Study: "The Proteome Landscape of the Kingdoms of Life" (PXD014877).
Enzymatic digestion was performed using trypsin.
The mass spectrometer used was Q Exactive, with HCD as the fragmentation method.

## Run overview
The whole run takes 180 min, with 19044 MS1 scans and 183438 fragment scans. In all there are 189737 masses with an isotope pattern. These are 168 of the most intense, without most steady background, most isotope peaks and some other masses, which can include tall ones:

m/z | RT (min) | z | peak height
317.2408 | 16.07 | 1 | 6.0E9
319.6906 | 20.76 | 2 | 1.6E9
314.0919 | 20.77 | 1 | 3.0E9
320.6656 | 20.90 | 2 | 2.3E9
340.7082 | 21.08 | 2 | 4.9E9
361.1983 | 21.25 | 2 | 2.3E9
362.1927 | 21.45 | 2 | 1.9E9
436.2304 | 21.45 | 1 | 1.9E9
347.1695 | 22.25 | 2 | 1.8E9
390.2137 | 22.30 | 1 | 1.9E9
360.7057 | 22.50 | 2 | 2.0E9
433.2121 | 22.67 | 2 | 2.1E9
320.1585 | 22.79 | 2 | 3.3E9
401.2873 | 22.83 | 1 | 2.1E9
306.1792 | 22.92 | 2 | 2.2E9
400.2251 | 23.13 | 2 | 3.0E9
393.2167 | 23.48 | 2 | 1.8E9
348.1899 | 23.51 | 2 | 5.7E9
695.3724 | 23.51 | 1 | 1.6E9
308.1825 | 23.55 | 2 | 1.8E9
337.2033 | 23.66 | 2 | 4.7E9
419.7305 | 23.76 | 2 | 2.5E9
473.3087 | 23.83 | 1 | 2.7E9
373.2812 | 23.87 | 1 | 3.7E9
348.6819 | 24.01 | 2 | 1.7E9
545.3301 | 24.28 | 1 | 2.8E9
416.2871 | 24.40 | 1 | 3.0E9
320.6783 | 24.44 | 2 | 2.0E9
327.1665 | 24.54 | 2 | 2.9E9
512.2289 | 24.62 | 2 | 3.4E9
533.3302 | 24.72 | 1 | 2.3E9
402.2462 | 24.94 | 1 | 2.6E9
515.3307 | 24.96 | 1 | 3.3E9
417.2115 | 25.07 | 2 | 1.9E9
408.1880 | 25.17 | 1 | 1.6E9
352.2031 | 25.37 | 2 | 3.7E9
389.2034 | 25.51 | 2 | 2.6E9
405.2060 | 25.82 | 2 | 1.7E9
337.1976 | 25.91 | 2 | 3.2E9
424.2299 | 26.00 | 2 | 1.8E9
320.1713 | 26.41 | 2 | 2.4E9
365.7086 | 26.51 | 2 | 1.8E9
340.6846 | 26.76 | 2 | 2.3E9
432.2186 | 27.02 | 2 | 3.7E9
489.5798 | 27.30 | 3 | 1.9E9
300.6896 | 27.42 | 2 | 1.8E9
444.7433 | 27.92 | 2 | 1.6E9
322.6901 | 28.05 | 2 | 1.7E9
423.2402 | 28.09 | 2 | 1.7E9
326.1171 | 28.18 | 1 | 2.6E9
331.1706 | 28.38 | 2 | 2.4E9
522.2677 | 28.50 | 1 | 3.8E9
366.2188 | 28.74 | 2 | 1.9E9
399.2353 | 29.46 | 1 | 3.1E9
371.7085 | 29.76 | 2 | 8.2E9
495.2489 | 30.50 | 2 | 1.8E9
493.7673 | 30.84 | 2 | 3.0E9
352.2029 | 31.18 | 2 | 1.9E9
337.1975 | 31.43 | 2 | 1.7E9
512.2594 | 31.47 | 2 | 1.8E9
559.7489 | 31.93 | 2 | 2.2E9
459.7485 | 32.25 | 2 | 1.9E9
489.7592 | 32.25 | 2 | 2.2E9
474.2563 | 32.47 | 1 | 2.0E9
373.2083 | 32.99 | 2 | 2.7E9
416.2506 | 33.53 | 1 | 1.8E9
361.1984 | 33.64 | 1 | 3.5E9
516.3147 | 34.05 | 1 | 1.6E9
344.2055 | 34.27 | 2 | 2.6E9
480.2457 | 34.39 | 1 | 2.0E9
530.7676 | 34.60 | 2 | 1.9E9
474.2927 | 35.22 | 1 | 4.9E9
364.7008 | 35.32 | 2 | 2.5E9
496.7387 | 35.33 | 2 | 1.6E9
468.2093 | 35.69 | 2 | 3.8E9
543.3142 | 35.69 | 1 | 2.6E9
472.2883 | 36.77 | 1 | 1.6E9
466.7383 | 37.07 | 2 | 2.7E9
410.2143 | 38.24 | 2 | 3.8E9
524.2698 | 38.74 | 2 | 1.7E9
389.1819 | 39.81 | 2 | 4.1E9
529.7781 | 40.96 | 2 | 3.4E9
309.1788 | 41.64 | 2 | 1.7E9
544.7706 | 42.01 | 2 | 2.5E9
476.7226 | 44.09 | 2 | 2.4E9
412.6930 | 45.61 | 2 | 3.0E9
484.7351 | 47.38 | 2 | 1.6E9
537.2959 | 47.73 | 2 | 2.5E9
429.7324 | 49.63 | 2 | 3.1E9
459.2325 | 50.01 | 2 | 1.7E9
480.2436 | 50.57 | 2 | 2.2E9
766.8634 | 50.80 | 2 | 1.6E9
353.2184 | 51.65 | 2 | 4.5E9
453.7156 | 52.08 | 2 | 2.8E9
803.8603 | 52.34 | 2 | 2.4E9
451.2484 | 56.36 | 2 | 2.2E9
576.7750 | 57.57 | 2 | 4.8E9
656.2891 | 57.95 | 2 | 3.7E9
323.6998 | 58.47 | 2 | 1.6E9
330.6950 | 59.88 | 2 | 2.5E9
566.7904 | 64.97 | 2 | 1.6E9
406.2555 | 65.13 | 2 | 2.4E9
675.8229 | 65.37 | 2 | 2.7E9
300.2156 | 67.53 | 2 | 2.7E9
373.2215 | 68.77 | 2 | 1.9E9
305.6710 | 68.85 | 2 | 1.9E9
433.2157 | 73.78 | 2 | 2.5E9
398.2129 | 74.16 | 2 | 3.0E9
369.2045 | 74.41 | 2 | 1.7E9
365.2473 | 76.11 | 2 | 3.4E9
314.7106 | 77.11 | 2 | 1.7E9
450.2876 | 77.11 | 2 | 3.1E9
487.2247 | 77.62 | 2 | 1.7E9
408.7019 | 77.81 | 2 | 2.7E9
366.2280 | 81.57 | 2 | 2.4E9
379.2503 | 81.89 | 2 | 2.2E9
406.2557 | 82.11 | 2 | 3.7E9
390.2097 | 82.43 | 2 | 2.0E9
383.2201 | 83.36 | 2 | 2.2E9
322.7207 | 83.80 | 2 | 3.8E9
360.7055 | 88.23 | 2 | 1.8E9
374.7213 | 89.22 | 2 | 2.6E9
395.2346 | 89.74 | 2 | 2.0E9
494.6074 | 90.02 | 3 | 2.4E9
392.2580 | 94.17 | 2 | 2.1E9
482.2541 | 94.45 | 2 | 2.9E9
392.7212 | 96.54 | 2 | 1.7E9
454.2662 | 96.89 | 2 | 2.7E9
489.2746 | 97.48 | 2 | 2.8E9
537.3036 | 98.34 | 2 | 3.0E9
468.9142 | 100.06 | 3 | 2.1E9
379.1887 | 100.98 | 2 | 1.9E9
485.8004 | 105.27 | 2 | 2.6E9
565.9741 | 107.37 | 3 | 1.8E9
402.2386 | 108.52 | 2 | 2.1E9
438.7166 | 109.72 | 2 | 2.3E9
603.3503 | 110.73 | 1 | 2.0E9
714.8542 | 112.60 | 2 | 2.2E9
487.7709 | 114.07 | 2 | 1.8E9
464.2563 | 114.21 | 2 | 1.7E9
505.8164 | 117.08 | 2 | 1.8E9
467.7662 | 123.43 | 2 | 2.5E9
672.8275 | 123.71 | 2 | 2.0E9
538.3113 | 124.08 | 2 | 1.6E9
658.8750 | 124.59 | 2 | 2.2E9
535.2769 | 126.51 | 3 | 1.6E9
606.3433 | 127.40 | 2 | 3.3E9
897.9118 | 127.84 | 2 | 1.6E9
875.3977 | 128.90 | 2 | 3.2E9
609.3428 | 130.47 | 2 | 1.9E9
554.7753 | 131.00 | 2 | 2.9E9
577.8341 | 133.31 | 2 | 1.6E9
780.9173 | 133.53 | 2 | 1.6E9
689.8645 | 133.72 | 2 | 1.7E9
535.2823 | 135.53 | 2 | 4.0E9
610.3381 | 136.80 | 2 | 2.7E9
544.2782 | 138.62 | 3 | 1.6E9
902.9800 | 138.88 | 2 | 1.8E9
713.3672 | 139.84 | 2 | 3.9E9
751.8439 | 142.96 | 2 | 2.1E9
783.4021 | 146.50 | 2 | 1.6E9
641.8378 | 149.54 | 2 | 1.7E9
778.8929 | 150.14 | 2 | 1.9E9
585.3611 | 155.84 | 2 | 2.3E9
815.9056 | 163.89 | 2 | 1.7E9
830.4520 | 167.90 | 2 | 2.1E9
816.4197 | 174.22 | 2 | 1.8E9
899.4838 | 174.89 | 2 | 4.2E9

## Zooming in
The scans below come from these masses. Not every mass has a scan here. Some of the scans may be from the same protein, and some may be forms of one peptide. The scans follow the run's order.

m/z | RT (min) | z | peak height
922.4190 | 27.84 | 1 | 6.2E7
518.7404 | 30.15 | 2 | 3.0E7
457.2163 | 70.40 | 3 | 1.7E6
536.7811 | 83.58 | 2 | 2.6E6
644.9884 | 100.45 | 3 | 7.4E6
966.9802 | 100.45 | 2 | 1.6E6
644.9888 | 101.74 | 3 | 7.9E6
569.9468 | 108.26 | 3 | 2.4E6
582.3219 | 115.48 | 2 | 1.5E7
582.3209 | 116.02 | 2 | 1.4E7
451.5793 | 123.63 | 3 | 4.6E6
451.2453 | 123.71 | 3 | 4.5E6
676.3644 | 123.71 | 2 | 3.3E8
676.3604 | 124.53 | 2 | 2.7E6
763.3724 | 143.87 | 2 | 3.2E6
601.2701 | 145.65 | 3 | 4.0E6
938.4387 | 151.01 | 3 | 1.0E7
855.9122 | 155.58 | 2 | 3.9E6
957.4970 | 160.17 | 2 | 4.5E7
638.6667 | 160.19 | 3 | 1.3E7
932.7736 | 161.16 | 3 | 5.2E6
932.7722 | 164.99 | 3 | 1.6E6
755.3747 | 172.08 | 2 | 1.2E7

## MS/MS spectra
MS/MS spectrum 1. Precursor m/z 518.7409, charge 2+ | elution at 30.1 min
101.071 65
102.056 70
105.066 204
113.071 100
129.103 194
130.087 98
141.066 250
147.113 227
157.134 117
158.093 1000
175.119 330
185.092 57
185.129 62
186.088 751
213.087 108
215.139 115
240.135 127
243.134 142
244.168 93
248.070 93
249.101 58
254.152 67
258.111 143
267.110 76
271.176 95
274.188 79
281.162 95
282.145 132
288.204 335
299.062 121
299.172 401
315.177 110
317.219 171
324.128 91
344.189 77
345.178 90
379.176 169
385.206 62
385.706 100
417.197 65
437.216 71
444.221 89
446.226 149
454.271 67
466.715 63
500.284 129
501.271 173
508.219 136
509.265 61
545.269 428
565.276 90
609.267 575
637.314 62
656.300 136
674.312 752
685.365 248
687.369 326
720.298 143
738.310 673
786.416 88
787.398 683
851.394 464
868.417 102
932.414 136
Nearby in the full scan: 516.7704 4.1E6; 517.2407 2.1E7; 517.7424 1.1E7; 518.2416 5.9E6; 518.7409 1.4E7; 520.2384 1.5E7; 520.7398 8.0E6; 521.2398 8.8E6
Explained peaks:
  175.119 y1 +R
  379.176 y3 +GM(ox)
  508.219 y4 +E
  609.267 y5 +T
  738.310 y6 +E
  851.394 y7 +L
  186.088 b2 +NA
  299.172 b3 +L
  315.177 y3-CH4SO
  444.221 y4-CH4SO
  545.269 y5-CH4SO
  674.312 y6-CH4SO
  720.298 y6-H2O
  787.398 y7-CH4SO
  417.197 y7-H2O^2
  281.162 b3-H2O
  282.145 b3-NH3
  158.093 a2
  271.176 a3
  102.056 imm E
Proposed peptide: NALETEGM(ox)R (99%)

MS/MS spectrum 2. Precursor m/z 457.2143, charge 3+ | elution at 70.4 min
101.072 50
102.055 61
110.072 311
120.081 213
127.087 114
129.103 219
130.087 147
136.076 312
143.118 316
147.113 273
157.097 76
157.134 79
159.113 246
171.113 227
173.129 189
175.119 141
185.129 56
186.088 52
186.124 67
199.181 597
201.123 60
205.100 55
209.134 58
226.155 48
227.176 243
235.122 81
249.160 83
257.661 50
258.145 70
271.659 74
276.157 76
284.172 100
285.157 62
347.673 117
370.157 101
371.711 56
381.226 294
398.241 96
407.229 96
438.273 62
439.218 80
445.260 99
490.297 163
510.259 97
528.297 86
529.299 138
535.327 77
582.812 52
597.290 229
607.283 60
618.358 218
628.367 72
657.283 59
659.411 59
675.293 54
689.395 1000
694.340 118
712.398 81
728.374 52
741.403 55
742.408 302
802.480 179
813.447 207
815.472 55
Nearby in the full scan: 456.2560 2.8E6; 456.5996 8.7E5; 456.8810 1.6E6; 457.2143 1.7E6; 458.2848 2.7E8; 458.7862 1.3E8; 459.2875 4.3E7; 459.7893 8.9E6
Explained peaks:
  147.113 y1 +K
  276.157 y2 +E
  439.218 y3 +Y
  510.259 y4 +A
  597.290 y5 +S
  694.340 y6 +P
  347.673 y6^2
  370.157 b3 +TMH
  675.293 b6 +FGT
  129.103 y1-H2O
  130.087 y1-NH3
  258.145 y2-H2O
  657.283 b6-H2O
  205.100 a2
  102.055 imm E
  110.072 imm H
  120.081 imm F
  136.076 imm Y
Proposed peptide: TMHFGTPSAYEK as its M+1 isotope (99%)

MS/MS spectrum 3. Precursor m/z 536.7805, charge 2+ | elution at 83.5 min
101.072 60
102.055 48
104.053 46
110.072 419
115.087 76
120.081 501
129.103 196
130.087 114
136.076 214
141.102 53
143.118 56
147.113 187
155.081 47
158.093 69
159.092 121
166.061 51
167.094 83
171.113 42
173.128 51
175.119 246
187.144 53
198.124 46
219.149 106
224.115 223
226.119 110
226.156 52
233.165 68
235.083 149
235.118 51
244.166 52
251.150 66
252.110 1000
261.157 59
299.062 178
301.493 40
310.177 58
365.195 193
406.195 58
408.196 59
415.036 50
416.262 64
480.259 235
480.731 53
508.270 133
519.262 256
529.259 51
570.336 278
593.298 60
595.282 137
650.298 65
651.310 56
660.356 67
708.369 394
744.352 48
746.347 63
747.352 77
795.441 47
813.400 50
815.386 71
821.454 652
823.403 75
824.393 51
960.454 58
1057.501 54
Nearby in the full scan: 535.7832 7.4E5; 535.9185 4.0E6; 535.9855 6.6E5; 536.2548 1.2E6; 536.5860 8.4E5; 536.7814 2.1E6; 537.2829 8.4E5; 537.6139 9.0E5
Explained peaks:
  175.119 y1 +R
  480.259 y4 +SFA
  595.282 y5 +D
  708.369 y6 +L
  821.454 y7 +L
  508.270 y8^2 +H(cam)
  252.110 b2 +GH(cam)
  365.195 b3 +L
  593.298 b5 +LD
  158.093 y1-NH3
  224.115 a2
  110.072 imm H
  120.081 imm F
Proposed peptide: GH(cam)LLDSFAR (70%)

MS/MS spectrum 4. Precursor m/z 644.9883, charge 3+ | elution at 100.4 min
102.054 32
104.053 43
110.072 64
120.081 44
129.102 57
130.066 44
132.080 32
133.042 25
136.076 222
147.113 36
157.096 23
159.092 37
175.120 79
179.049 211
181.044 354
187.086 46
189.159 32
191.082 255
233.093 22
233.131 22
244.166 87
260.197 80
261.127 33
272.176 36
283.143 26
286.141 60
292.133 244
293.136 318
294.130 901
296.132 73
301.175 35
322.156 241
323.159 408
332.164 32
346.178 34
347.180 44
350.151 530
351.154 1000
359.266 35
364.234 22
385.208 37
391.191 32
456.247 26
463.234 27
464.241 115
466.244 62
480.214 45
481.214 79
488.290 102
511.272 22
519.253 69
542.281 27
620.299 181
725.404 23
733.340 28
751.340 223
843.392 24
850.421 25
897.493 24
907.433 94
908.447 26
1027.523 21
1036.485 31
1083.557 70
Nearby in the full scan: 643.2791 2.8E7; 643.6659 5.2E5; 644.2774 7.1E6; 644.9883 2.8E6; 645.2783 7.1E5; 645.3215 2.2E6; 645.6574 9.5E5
Explained peaks:
  175.120 y1 +R
  391.191 y3 +TD
  519.253 y4 +Q
  620.299 y5 +T
  751.340 y6 +M
  850.421 y7 +V
  907.433 y8 +G
  1036.485 y9 +E
  364.234 b3 +LLH
  511.272 b4 +M(ox)
  725.404 b6 +LT
  897.493 b8 +TA
  1083.557 b10 +EG
  542.281 b10^2
  733.340 y6-H2O
  102.054 imm E
  104.053 imm M
  110.072 imm H
Proposed peptide: LLHM(ox)LTTAEGVMTQTDR (90%)

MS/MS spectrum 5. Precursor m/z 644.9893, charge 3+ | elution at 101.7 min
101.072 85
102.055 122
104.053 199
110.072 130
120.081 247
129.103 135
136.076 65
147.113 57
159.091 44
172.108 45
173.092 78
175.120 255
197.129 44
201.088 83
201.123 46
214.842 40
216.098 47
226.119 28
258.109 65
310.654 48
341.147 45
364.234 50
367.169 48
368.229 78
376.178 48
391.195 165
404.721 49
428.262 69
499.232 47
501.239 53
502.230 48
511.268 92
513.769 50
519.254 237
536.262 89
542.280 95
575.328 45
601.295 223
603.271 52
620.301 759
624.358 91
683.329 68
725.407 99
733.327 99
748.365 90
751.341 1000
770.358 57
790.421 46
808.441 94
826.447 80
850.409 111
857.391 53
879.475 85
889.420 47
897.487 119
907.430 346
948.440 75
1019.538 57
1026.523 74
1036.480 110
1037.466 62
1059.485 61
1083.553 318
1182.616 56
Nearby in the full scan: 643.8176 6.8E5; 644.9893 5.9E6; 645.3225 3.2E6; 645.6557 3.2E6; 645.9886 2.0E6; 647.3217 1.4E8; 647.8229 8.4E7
Same precursor as scan 4. The peaks in common include scan 4's y1, y3, y4, y5, y6, y7, y8 and y9.
Explained peaks:
  175.120 y1 +R
  391.195 y3 +TD
  519.254 y4 +Q
  620.301 y5 +T
  310.654 y5^2
  751.341 y6 +M
  376.178 y6^2
  850.409 y7 +V
  907.430 y8 +G
  1036.480 y9 +E
  364.234 b3 +LLH
  511.268 b4 +M(ox)
  624.358 b5 +L
  725.407 b6 +T
  826.447 b7 +T
  897.487 b8 +A
  1026.523 b9 +E
  513.769 b9^2
  1083.553 b10 +G
  542.280 b10^2
  1182.616 b11 +V
  501.239 y4-H2O
  502.230 y4-NH3
  603.271 y5-NH3
  733.327 y6-H2O
  367.169 y6-H2O^2
  889.420 y8-H2O
  808.441 b7-H2O
  404.721 b7-H2O^2
  879.475 b8-H2O
  173.092 internal TA
  201.088 internal AE
  258.109 internal AEG
  499.232 internal HM(ox)LT
  101.072 imm Q
  102.055 imm E
  104.053 imm M
  110.072 imm H
Proposed peptide: LLHM(ox)LTTAEGVMTQTDR (99%)

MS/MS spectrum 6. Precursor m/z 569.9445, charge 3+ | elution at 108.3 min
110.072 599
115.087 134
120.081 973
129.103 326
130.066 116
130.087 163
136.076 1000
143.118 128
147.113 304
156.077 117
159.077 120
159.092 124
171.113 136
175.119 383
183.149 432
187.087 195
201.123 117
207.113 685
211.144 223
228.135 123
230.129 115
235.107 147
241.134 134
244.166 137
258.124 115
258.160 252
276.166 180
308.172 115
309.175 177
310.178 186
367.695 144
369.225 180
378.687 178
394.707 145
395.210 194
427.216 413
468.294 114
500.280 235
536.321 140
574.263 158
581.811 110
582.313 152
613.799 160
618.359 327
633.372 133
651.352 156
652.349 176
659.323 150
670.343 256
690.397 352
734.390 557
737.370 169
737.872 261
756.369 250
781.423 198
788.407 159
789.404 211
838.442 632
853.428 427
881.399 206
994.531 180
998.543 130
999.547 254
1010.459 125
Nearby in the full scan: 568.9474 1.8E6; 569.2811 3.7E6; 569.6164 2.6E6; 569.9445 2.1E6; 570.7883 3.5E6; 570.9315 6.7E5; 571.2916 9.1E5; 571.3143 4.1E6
Explained peaks:
  147.113 y1 +K
  310.178 y2 +Y
  1010.459 y9
  574.263 y10^2 +H
  737.370 y13^2 +LNV
  235.107 b2 +SF
  129.103 y1-H2O
  130.087 y1-NH3
  207.113 a2
  110.072 imm H
  120.081 imm F
  136.076 imm Y
  737.872 y13^2+i
Proposed peptide: SFLNVHEGPC(cam)GISYK (60%)

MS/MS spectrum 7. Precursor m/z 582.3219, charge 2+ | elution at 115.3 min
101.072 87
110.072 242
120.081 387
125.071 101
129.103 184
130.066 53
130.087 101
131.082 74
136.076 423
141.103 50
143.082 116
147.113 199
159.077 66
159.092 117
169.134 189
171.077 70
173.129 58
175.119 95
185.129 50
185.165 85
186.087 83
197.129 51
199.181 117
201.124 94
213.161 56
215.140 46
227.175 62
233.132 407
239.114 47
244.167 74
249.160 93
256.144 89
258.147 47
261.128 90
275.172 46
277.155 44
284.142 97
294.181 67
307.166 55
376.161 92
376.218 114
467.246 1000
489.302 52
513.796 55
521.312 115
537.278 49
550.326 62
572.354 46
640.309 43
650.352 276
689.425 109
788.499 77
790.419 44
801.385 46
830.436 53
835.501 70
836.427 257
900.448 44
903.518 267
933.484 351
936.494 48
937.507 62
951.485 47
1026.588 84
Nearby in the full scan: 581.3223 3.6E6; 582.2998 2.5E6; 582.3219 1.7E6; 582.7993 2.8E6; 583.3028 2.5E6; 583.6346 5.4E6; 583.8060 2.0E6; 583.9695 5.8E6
Explained peaks:
  147.113 y1 +K
  275.172 y2 +Q
  376.218 y3 +T
  489.302 y4 +L
  689.425 y6 +SL
  788.499 y7 +V
  903.518 y8 +D
  261.128 b2 +M(ox)I
  376.161 b3 +D
  129.103 y1-H2O
  130.087 y1-NH3
  258.147 y2-NH3
  197.129 b2-CH4SO
  233.132 a2
  550.326 prec-CH4SO^2
  101.072 imm Q
Proposed peptide: M(ox)IDVSLLTQK (99%)

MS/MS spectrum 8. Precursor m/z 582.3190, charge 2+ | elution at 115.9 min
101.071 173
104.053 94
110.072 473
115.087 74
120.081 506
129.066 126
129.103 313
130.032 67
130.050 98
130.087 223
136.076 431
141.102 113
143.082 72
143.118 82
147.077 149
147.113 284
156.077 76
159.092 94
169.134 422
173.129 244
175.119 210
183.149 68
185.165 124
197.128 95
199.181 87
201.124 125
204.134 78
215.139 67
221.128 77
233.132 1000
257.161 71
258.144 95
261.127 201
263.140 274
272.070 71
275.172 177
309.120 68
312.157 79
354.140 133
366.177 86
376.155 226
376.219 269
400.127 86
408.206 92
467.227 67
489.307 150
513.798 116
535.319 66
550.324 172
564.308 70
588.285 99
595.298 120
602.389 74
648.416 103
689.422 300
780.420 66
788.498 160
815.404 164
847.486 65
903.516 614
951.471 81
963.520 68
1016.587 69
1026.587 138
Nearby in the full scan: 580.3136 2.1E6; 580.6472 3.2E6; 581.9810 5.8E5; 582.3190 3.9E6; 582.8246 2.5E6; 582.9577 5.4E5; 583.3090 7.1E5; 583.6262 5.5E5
The same precursor as scan 7. Recurring here: that scan's b3, y1, y2, y3, y4, y6, y7 and y8.
Explained peaks:
  147.113 y1 +K
  275.172 y2 +Q
  376.219 y3 +T
  489.307 y4 +L
  602.389 y5 +L
  689.422 y6 +S
  788.498 y7 +V
  903.516 y8 +D
  261.127 b2 +M(ox)I
  376.155 b3 +D
  129.103 y1-H2O
  130.087 y1-NH3
  257.161 y2-H2O
  258.144 y2-NH3
  197.128 b2-CH4SO
  312.157 b3-CH4SO
  233.132 a2
  550.324 prec-CH4SO^2
  101.071 imm Q
  104.053 imm M
Proposed peptide: M(ox)IDVSLLTQK (99%)

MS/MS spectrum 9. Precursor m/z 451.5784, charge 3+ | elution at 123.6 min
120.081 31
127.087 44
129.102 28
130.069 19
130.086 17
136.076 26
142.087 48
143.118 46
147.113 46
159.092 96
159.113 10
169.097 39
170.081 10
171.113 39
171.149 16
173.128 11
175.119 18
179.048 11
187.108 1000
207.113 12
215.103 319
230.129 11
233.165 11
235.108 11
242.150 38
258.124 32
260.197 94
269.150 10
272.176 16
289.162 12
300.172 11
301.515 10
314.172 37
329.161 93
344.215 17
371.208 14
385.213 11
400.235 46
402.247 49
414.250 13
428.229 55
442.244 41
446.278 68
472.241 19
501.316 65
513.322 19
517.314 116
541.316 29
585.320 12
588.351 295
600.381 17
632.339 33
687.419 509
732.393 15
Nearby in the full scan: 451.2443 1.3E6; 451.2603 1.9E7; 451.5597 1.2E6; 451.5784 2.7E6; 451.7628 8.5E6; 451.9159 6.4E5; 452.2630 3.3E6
Explained peaks:
  175.119 y1 +R
  289.162 y2 +N
  402.247 y3 +L
  501.316 y4 +V
  600.381 y5 +V
  687.419 y6 +S
  344.215 y6^2
  235.108 b2 +YA
  207.113 a2
  136.076 imm Y
Proposed peptide: YATDLTSVVLNR as its M+1 isotope (99%)

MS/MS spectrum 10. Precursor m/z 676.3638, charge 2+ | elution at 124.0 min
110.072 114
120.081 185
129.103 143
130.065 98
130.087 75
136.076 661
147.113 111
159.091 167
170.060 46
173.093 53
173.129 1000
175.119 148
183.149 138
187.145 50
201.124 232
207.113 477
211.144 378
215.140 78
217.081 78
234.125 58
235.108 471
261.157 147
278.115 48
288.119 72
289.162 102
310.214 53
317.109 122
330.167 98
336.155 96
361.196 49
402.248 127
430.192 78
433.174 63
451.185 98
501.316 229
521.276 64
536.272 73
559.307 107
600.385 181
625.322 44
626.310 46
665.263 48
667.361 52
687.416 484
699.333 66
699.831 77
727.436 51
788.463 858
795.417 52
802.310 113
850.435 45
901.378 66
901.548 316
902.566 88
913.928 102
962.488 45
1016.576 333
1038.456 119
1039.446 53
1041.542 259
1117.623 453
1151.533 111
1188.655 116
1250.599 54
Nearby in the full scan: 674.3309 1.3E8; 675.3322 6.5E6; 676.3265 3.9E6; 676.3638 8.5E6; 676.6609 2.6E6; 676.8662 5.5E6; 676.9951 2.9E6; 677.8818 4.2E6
Explained peaks:
  175.119 y1 +R
  289.162 y2 +N
  402.248 y3 +L
  501.316 y4 +V
  600.385 y5 +V
  687.416 y6 +S
  788.463 y7 +T
  901.548 y8 +L
  1016.576 y9 +D
  1117.623 y10 +T
  1188.655 y11 +A
  235.108 b2 +YA
  336.155 b3 +T
  451.185 b4 +D
  433.174 b4-H2O
  207.113 a2
  667.361 prec-H2O^2
  173.093 internal AT
  187.145 internal LT-CO
  215.140 internal LT
  217.081 internal TD
  288.119 internal ATD
  330.167 internal TDL
  136.076 imm Y
Proposed peptide: YATDLTSVVLNR (99%)

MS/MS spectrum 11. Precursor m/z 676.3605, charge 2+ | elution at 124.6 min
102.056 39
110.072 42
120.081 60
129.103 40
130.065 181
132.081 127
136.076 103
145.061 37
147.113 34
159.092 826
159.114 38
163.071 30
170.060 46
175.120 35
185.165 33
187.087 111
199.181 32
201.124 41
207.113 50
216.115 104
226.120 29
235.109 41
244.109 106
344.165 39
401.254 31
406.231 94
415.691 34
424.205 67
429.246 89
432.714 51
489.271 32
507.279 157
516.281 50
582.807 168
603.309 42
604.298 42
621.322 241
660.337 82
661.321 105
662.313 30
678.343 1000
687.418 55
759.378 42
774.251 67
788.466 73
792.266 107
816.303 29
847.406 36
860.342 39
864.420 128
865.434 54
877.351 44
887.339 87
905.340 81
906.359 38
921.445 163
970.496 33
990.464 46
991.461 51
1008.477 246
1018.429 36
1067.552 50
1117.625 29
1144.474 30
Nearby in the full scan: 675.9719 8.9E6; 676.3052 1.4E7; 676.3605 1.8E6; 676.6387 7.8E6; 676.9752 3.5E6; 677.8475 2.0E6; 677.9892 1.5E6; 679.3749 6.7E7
Same precursor as scan 10. The peaks in common include scan 10's b2, y1, y6, y7 and y10.
Explained peaks:
  175.120 y1 +R
  687.418 y6
  788.466 y7 +T
  1117.625 y10 +TDL
  235.109 b2 +YA
  207.113 a2
  136.076 imm Y
Proposed peptide: YATDLTSVVLNR (90%)

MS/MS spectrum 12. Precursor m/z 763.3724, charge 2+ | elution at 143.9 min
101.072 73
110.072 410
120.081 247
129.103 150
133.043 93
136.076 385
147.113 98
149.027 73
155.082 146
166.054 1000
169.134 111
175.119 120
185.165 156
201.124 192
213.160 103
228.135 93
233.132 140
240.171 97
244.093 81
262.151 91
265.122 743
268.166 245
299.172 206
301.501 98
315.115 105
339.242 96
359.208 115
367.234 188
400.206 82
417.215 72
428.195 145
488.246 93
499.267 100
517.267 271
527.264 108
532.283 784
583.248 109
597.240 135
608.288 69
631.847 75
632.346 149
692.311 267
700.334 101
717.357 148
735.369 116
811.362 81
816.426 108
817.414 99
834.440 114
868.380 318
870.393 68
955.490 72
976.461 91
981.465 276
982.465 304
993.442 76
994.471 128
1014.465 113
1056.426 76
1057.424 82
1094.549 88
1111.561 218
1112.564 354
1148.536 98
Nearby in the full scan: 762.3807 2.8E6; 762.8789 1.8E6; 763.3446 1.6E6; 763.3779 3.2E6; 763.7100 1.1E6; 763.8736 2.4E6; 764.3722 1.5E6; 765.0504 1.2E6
Explained peaks:
  166.054 y1 +M(ox)
  265.122 y2 +V
  532.283 y5 +PGL
  692.311 y6 +C(cam)
  299.172 b3 +QGL
  735.369 b7
  834.440 b8 +V
  994.471 b9 +C(cam)
  1148.536 b11 +PG
  201.124 y2-CH4SO
  417.215 y4-H2O
  717.357 b7-H2O
  816.426 b8-H2O
  817.414 b8-NH3
  976.461 b9-H2O
  101.072 a1
  268.166 internal PGL
  315.115 internal C(cam)PG
  367.234 internal PGLV
  428.195 internal C(cam)PGL
  133.043 imm C(cam)
  136.076 imm Y
Proposed peptide: QGLYSSVVC(cam)PGLVM(ox) (99%)

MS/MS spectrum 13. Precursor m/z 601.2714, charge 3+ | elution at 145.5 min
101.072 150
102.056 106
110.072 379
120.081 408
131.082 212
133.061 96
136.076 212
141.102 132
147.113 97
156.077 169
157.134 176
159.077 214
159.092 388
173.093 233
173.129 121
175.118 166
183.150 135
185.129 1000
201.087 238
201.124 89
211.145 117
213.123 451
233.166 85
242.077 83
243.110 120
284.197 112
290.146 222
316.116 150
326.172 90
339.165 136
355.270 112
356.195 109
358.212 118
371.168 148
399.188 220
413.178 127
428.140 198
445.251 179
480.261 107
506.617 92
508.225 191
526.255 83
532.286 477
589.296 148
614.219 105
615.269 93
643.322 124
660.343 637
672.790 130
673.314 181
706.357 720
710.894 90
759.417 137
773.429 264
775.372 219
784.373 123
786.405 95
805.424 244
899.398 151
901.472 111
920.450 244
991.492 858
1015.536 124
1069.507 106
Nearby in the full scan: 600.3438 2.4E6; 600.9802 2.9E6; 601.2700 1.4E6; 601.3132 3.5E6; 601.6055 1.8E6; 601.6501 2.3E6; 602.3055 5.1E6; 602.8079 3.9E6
Explained peaks:
  156.077 y1 +H
  371.168 y4 +GTG
  508.225 y5 +H
  784.373 y7 +YL
  899.398 y8 +D
  1069.507 y10 +GL
  615.269 y11^2 +C(cam)
  672.790 y12^2 +D
  159.077 b2 +SA
  526.255 y10-H2O^2
  131.082 a2
  110.072 imm H
  136.076 imm Y
  159.092 imm W
Proposed peptide: SALWDC(cam)GLDYLHGTGH (98%)

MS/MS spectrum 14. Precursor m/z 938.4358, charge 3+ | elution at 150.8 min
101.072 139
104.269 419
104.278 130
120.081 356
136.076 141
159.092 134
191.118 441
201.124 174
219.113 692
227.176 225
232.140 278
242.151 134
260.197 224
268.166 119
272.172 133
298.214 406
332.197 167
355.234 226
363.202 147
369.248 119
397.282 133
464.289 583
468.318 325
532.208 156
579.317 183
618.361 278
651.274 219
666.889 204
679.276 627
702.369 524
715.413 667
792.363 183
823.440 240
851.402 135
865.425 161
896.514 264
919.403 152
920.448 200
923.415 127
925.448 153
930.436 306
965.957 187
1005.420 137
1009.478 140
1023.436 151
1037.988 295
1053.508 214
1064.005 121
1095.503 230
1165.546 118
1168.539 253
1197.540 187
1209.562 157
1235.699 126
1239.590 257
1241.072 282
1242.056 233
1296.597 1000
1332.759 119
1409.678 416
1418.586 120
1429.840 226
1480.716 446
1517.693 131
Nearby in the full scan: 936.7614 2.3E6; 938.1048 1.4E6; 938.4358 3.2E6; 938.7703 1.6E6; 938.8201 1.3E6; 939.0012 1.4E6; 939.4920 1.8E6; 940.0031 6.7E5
Explained peaks:
  232.140 y2 +GR
  923.415 y8
  1418.586 y12
  1517.693 y13 +V
  851.402 y15^2 +AI
  930.436 y17^2 +GT
  965.957 y18^2 +A
  1009.478 y19^2 +S
  1037.988 y20^2 +G
  1095.503 y21^2 +D
  1197.540 y23^2 +GF
  1241.072 y24^2 +S
  219.113 b2 +AF
  332.197 b3 +I
  1165.546 y23-CH4SO^2
  191.118 a2
  101.072 imm Q
  120.081 imm F
  159.092 imm W
Proposed peptide: AFISGFDGSAGTAIVTEQHAAM(ox)WTDGR as its M+1 isotope (99%)

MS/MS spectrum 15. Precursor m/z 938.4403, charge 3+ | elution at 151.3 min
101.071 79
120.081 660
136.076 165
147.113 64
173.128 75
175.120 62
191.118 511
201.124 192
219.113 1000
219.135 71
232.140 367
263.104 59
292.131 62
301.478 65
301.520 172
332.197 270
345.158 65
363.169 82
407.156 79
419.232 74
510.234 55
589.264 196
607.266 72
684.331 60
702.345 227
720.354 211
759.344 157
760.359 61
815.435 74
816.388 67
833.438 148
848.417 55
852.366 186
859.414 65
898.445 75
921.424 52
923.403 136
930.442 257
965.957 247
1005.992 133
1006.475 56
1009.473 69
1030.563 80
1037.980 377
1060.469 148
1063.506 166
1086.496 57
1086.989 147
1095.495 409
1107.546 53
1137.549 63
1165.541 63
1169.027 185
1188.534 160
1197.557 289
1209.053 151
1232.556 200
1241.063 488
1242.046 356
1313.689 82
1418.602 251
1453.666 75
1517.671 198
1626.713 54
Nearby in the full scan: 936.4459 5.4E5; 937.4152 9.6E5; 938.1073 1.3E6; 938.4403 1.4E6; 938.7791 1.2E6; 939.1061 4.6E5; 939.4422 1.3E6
Explained peaks:
  175.120 y1 +R
  232.140 y2 +G
  852.366 y7
  923.403 y8 +A
  1060.469 y9 +H
  1188.534 y10 +Q
  1418.602 y12 +TE
  1517.671 y13 +V
  759.344 y13^2
  930.442 y17^2
  965.957 y18^2 +A
  1009.473 y19^2 +S
  1037.980 y20^2 +G
  1095.495 y21^2 +D
  1169.027 y22^2 +F
  1197.557 y23^2 +G
  1241.063 y24^2 +S
  219.113 b2 +AF
  332.197 b3 +I
  419.232 b4 +S
  898.445 y17-CH4SO^2
  921.424 y17-H2O^2
  1005.992 y20-CH4SO^2
  1086.496 y21-H2O^2
  1086.989 y21-NH3^2
  1165.541 y23-CH4SO^2
  1209.053 y24-CH4SO^2
  1232.556 y24-NH3^2
  191.118 a2
  173.128 internal IS-CO
  201.124 internal IS
  263.104 internal FD
  292.131 internal SGF
  407.156 internal SGFD
  101.071 imm Q
  120.081 imm F
Proposed peptide: AFISGFDGSAGTAIVTEQHAAM(ox)WTDGR as its M+1 isotope (99%)

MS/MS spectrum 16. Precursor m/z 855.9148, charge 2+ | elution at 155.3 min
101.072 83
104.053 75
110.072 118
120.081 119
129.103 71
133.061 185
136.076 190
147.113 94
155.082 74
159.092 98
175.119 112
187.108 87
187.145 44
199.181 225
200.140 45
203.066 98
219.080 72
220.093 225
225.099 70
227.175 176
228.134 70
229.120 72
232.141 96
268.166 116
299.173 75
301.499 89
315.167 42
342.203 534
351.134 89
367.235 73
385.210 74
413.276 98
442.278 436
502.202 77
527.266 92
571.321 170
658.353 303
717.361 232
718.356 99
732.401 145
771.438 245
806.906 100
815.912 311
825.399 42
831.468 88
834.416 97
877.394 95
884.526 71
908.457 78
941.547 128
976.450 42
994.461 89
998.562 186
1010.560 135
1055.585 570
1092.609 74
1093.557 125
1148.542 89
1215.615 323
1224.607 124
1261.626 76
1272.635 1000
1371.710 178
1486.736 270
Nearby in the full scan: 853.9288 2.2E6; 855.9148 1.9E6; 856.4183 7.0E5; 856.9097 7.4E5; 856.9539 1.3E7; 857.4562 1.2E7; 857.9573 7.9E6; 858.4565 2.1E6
Compared with scan 12, this peptide measures about 185.08 Da heavier. Recurring here: that scan's b3, b9 and b11. Shifted by that mass: that scan's y1 to 351.134 (y3 here), y5 to 717.361 (y7 here), y6 to 877.394 (y8 here).
Explained peaks:
  133.061 y1 +N
  220.093 y2 +S
  351.134 y3 +M
  717.361 y7
  877.394 y8 +C(cam)
  299.173 b3 +QGL
  994.461 b9
  1148.542 b11 +PG
  1261.626 b12 +L
  203.066 y2-NH3
  101.072 a1
  104.053 imm M
  136.076 imm Y
Proposed peptide: QGLYSSVVC(cam)PGLVMSN (98%)

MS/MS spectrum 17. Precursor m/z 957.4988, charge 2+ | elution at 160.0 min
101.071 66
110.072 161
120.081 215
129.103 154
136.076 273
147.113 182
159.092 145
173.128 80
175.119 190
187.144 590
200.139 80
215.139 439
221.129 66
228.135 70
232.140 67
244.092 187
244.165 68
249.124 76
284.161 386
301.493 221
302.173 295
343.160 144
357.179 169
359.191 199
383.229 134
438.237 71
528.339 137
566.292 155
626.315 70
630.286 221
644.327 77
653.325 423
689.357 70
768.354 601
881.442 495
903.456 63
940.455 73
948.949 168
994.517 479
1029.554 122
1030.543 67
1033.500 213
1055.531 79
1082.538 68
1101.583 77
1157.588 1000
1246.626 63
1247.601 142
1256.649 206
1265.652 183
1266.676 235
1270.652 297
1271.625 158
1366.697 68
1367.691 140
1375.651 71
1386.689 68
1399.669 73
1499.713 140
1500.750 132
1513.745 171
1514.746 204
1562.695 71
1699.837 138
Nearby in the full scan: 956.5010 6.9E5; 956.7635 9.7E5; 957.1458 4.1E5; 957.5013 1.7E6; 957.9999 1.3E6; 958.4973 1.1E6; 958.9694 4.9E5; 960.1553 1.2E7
Explained peaks:
  147.113 y1 +K
  438.237 y3 +QY
  566.292 y5 +GA
  653.325 y6 +S
  768.354 y7 +D
  881.442 y8 +L
  994.517 y9 +L
  1157.588 y10 +Y
  1270.652 y11 +I
  1513.745 y13 +NE
  1699.837 y15 +SV
  215.139 b2 +TL
  302.173 b3 +S
  644.327 b6 +VNE
  129.103 y1-H2O
  284.161 b3-H2O
  383.229 b4-H2O
  626.315 b6-H2O
  903.456 b8-NH3
  187.144 a2
  244.092 internal NE
  343.160 internal VNE
  357.179 internal NEI
  101.071 imm Q
  136.076 imm Y
  1514.746 y13+i
Proposed peptide: TLSVNEIYLLDSGAQYK (99%)

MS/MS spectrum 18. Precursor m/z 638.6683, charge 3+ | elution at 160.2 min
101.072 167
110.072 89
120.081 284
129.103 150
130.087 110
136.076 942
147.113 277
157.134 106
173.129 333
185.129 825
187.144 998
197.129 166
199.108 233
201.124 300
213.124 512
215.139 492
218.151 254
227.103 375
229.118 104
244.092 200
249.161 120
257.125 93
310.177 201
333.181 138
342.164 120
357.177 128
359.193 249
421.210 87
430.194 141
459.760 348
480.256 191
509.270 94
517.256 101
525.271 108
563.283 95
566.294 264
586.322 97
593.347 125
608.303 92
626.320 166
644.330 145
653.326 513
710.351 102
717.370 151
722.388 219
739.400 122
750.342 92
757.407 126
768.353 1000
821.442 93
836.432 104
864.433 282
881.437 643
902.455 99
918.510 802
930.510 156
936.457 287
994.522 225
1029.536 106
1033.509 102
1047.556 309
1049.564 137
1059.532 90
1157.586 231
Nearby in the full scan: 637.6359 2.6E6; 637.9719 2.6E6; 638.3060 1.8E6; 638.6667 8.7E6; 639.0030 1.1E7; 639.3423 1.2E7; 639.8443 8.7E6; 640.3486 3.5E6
Same neutral mass as scan 17, in a different charge state and at about the same time. Shared peaks include that scan's b6, y1, y5, y6, y7, y8, y9 and y10.
Explained peaks:
  147.113 y1 +K
  310.177 y2 +Y
  509.270 y4 +AQ
  566.294 y5 +G
  653.326 y6 +S
  768.353 y7 +D
  881.437 y8 +L
  994.522 y9 +L
  1157.586 y10 +Y
  215.139 b2 +TL
  644.330 b6
  757.407 b7 +I
  129.103 y1-H2O
  130.087 y1-NH3
  421.210 y3-NH3
  750.342 y7-H2O
  197.129 b2-H2O
  626.320 b6-H2O
  739.400 b7-H2O
  902.455 b8-H2O
  187.144 a2
  173.129 internal LS-CO
  201.124 internal LS
  229.118 internal LD
  244.092 internal NE
  257.125 internal GAQ
  357.177 internal NEI
  430.194 internal SVNE
  101.072 imm Q
  136.076 imm Y
Proposed peptide: TLSVNEIYLLDSGAQYK (99%)

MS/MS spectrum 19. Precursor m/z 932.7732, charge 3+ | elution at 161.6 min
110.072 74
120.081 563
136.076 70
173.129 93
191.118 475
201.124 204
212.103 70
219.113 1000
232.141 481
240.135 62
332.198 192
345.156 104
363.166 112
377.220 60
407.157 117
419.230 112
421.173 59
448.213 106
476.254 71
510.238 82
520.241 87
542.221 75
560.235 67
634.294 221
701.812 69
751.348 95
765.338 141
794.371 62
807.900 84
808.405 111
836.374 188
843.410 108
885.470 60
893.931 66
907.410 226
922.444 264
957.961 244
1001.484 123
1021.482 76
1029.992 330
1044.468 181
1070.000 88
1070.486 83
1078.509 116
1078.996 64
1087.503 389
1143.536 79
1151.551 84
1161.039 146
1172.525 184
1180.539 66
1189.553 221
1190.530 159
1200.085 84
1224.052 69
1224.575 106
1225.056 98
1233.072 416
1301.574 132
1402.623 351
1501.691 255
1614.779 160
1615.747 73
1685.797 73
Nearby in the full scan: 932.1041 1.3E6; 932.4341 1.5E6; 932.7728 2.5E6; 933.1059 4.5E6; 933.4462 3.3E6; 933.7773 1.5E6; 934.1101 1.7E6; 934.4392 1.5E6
Explained peaks:
  232.141 y2 +GR
  448.213 y4 +TD
  634.294 y5 +W
  765.338 y6 +M
  836.374 y7 +A
  907.410 y8 +A
  1044.468 y9 +H
  1172.525 y10 +Q
  1301.574 y11 +E
  1402.623 y12 +T
  701.812 y12^2
  1501.691 y13 +V
  751.348 y13^2
  1614.779 y14 +I
  807.900 y14^2
  1685.797 y15 +A
  843.410 y15^2
  893.931 y16^2 +T
  922.444 y17^2 +G
  957.961 y18^2 +A
  1001.484 y19^2 +S
  1029.992 y20^2 +G
  1087.503 y21^2 +D
  1161.039 y22^2 +F
  1189.553 y23^2 +G
  1233.072 y24^2 +S
  219.113 b2 +AF
  332.198 b3 +I
  419.230 b4 +S
  476.254 b5 +G
  1021.482 y20-NH3^2
  1078.509 y21-H2O^2
  1078.996 y21-NH3^2
  1180.539 y23-H2O^2
  1224.052 y24-H2O^2
  191.118 a2
  173.129 internal IS-CO
  201.124 internal IS
  407.157 internal SGFD
  110.072 imm H
  120.081 imm F
  808.405 y14^2+i
Proposed peptide: AFISGFDGSAGTAIVTEQHAAMWTDGR (99%)

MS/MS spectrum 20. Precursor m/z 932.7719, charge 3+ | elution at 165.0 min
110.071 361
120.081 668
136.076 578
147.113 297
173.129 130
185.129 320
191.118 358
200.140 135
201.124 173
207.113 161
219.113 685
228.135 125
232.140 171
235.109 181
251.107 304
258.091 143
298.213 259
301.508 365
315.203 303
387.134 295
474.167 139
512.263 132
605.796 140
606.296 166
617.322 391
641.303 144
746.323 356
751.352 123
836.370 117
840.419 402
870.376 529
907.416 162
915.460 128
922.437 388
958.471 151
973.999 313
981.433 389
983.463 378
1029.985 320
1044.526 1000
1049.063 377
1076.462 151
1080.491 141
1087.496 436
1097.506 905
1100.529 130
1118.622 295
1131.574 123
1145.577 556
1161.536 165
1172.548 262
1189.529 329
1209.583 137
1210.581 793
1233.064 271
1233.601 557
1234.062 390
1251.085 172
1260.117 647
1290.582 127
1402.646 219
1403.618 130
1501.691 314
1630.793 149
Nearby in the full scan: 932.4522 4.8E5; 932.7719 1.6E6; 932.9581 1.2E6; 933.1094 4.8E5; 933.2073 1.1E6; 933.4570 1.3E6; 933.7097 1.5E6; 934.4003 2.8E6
The same precursor as scan 19, but 3 min later. The peaks in common include scan 19's y10, y13, y13^2, y17^2, y20^2, y21^2, y23^2 and y24^2.
Explained peaks:
  232.140 y2 +GR
  836.370 y7
  907.416 y8 +A
  1172.548 y10 +QH
  1501.691 y13 +VTE
  751.352 y13^2
  922.437 y17^2
  1029.985 y20^2 +GSA
  1087.496 y21^2 +D
  1189.529 y23^2 +GF
  1233.064 y24^2 +S
  219.113 b2 +AF
  191.118 a2
  110.071 imm H
  120.081 imm F
Proposed peptide: AFISGFDGSAGTAIVTEQHAAMWTDGR (90%)

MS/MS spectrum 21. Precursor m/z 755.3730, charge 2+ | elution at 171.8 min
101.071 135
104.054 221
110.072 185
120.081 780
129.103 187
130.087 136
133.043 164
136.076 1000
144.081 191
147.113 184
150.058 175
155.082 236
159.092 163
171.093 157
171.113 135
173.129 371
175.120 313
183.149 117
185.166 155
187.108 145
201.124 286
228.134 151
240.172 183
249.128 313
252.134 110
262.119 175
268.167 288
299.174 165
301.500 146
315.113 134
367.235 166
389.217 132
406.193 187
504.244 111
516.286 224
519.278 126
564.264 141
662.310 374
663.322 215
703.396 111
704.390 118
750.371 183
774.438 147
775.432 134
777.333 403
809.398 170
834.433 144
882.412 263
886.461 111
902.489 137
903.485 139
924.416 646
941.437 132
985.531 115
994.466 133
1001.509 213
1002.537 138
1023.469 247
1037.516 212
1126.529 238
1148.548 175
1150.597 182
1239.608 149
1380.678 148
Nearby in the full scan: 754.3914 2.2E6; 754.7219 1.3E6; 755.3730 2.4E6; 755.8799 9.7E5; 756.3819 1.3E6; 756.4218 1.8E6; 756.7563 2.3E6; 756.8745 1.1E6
Explained peaks:
  150.058 y1 +M
  249.128 y2 +V
  516.286 y5 +PGL
  299.174 b3 +QGL
  834.433 b8
  994.466 b9 +C(cam)
  1148.548 b11 +PG
  101.071 a1
  104.054 imm M
  133.043 imm C(cam)
  136.076 imm Y
Proposed peptide: QGLYSSVVC(cam)PGLVM (50%)

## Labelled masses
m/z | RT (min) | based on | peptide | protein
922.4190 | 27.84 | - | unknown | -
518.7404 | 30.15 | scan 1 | NALETEGM(ox)R | XPNPEP1
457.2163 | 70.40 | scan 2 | TMHFGTPSAYEK as its M+1 isotope | XPNPEP1
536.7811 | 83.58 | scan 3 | GH(cam)LLDSFAR (uncertain) | XPNPEP1, if the peptide is right
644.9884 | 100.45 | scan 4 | LLHM(ox)LTTAEGVMTQTDR | HSD17B7
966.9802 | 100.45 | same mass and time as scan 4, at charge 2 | LLHM(ox)LTTAEGVMTQTDR | HSD17B7
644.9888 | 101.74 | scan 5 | LLHM(ox)LTTAEGVMTQTDR | HSD17B7
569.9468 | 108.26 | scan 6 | SFLNVHEGPC(cam)GISYK (uncertain) | XPNPEP1, if the peptide is right
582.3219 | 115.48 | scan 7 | M(ox)IDVSLLTQK | XPNPEP1
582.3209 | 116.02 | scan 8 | M(ox)IDVSLLTQK | XPNPEP1
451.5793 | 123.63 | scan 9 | YATDLTSVVLNR as its M+1 isotope | HSD17B7
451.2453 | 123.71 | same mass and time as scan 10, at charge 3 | YATDLTSVVLNR | HSD17B7
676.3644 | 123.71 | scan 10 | YATDLTSVVLNR | HSD17B7
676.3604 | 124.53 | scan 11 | YATDLTSVVLNR | HSD17B7
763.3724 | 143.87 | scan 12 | QGLYSSVVC(cam)PGLVM(ox) | HSD17B7
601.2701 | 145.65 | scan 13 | SALWDC(cam)GLDYLHGTGH | XPNPEP1
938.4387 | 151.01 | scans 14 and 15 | AFISGFDGSAGTAIVTEQHAAM(ox)WTDGR as its M+1 isotope | XPNPEP1
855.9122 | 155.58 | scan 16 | QGLYSSVVC(cam)PGLVMSN | HSD17B7
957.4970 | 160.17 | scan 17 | TLSVNEIYLLDSGAQYK | XPNPEP1
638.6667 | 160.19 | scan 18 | TLSVNEIYLLDSGAQYK | XPNPEP1
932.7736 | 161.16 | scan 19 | AFISGFDGSAGTAIVTEQHAAMWTDGR | XPNPEP1
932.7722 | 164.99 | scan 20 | AFISGFDGSAGTAIVTEQHAAMWTDGR | XPNPEP1
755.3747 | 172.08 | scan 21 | QGLYSSVVC(cam)PGLVM (only a guess) | HSD17B7, if the peptide is right

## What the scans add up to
- Scans 1, 2, 7, 8, 13, 14, 15, 17, 18, 19 and 20: 6 peptides of Xaa-Pro aminopeptidase 1 (XPNPEP1, A0A8V0ZD89). These scans cover residues 51-77, 323-331, 405-421, 430-441, 474-489 and 571-580 of its 623 residues. Scans 3 and 6 may belong here too.
- Scans 4, 5, 9, 10, 11, 12 and 16: 4 peptides of 3-keto-steroid reductase/17-beta-hydroxysteroid dehydrogenase 7 (HSD17B7, A0A1D5PWW3). These scans cover residues 113-129, 198-209 and 214-229 of its 332 residues. Scan 21 may belong here too.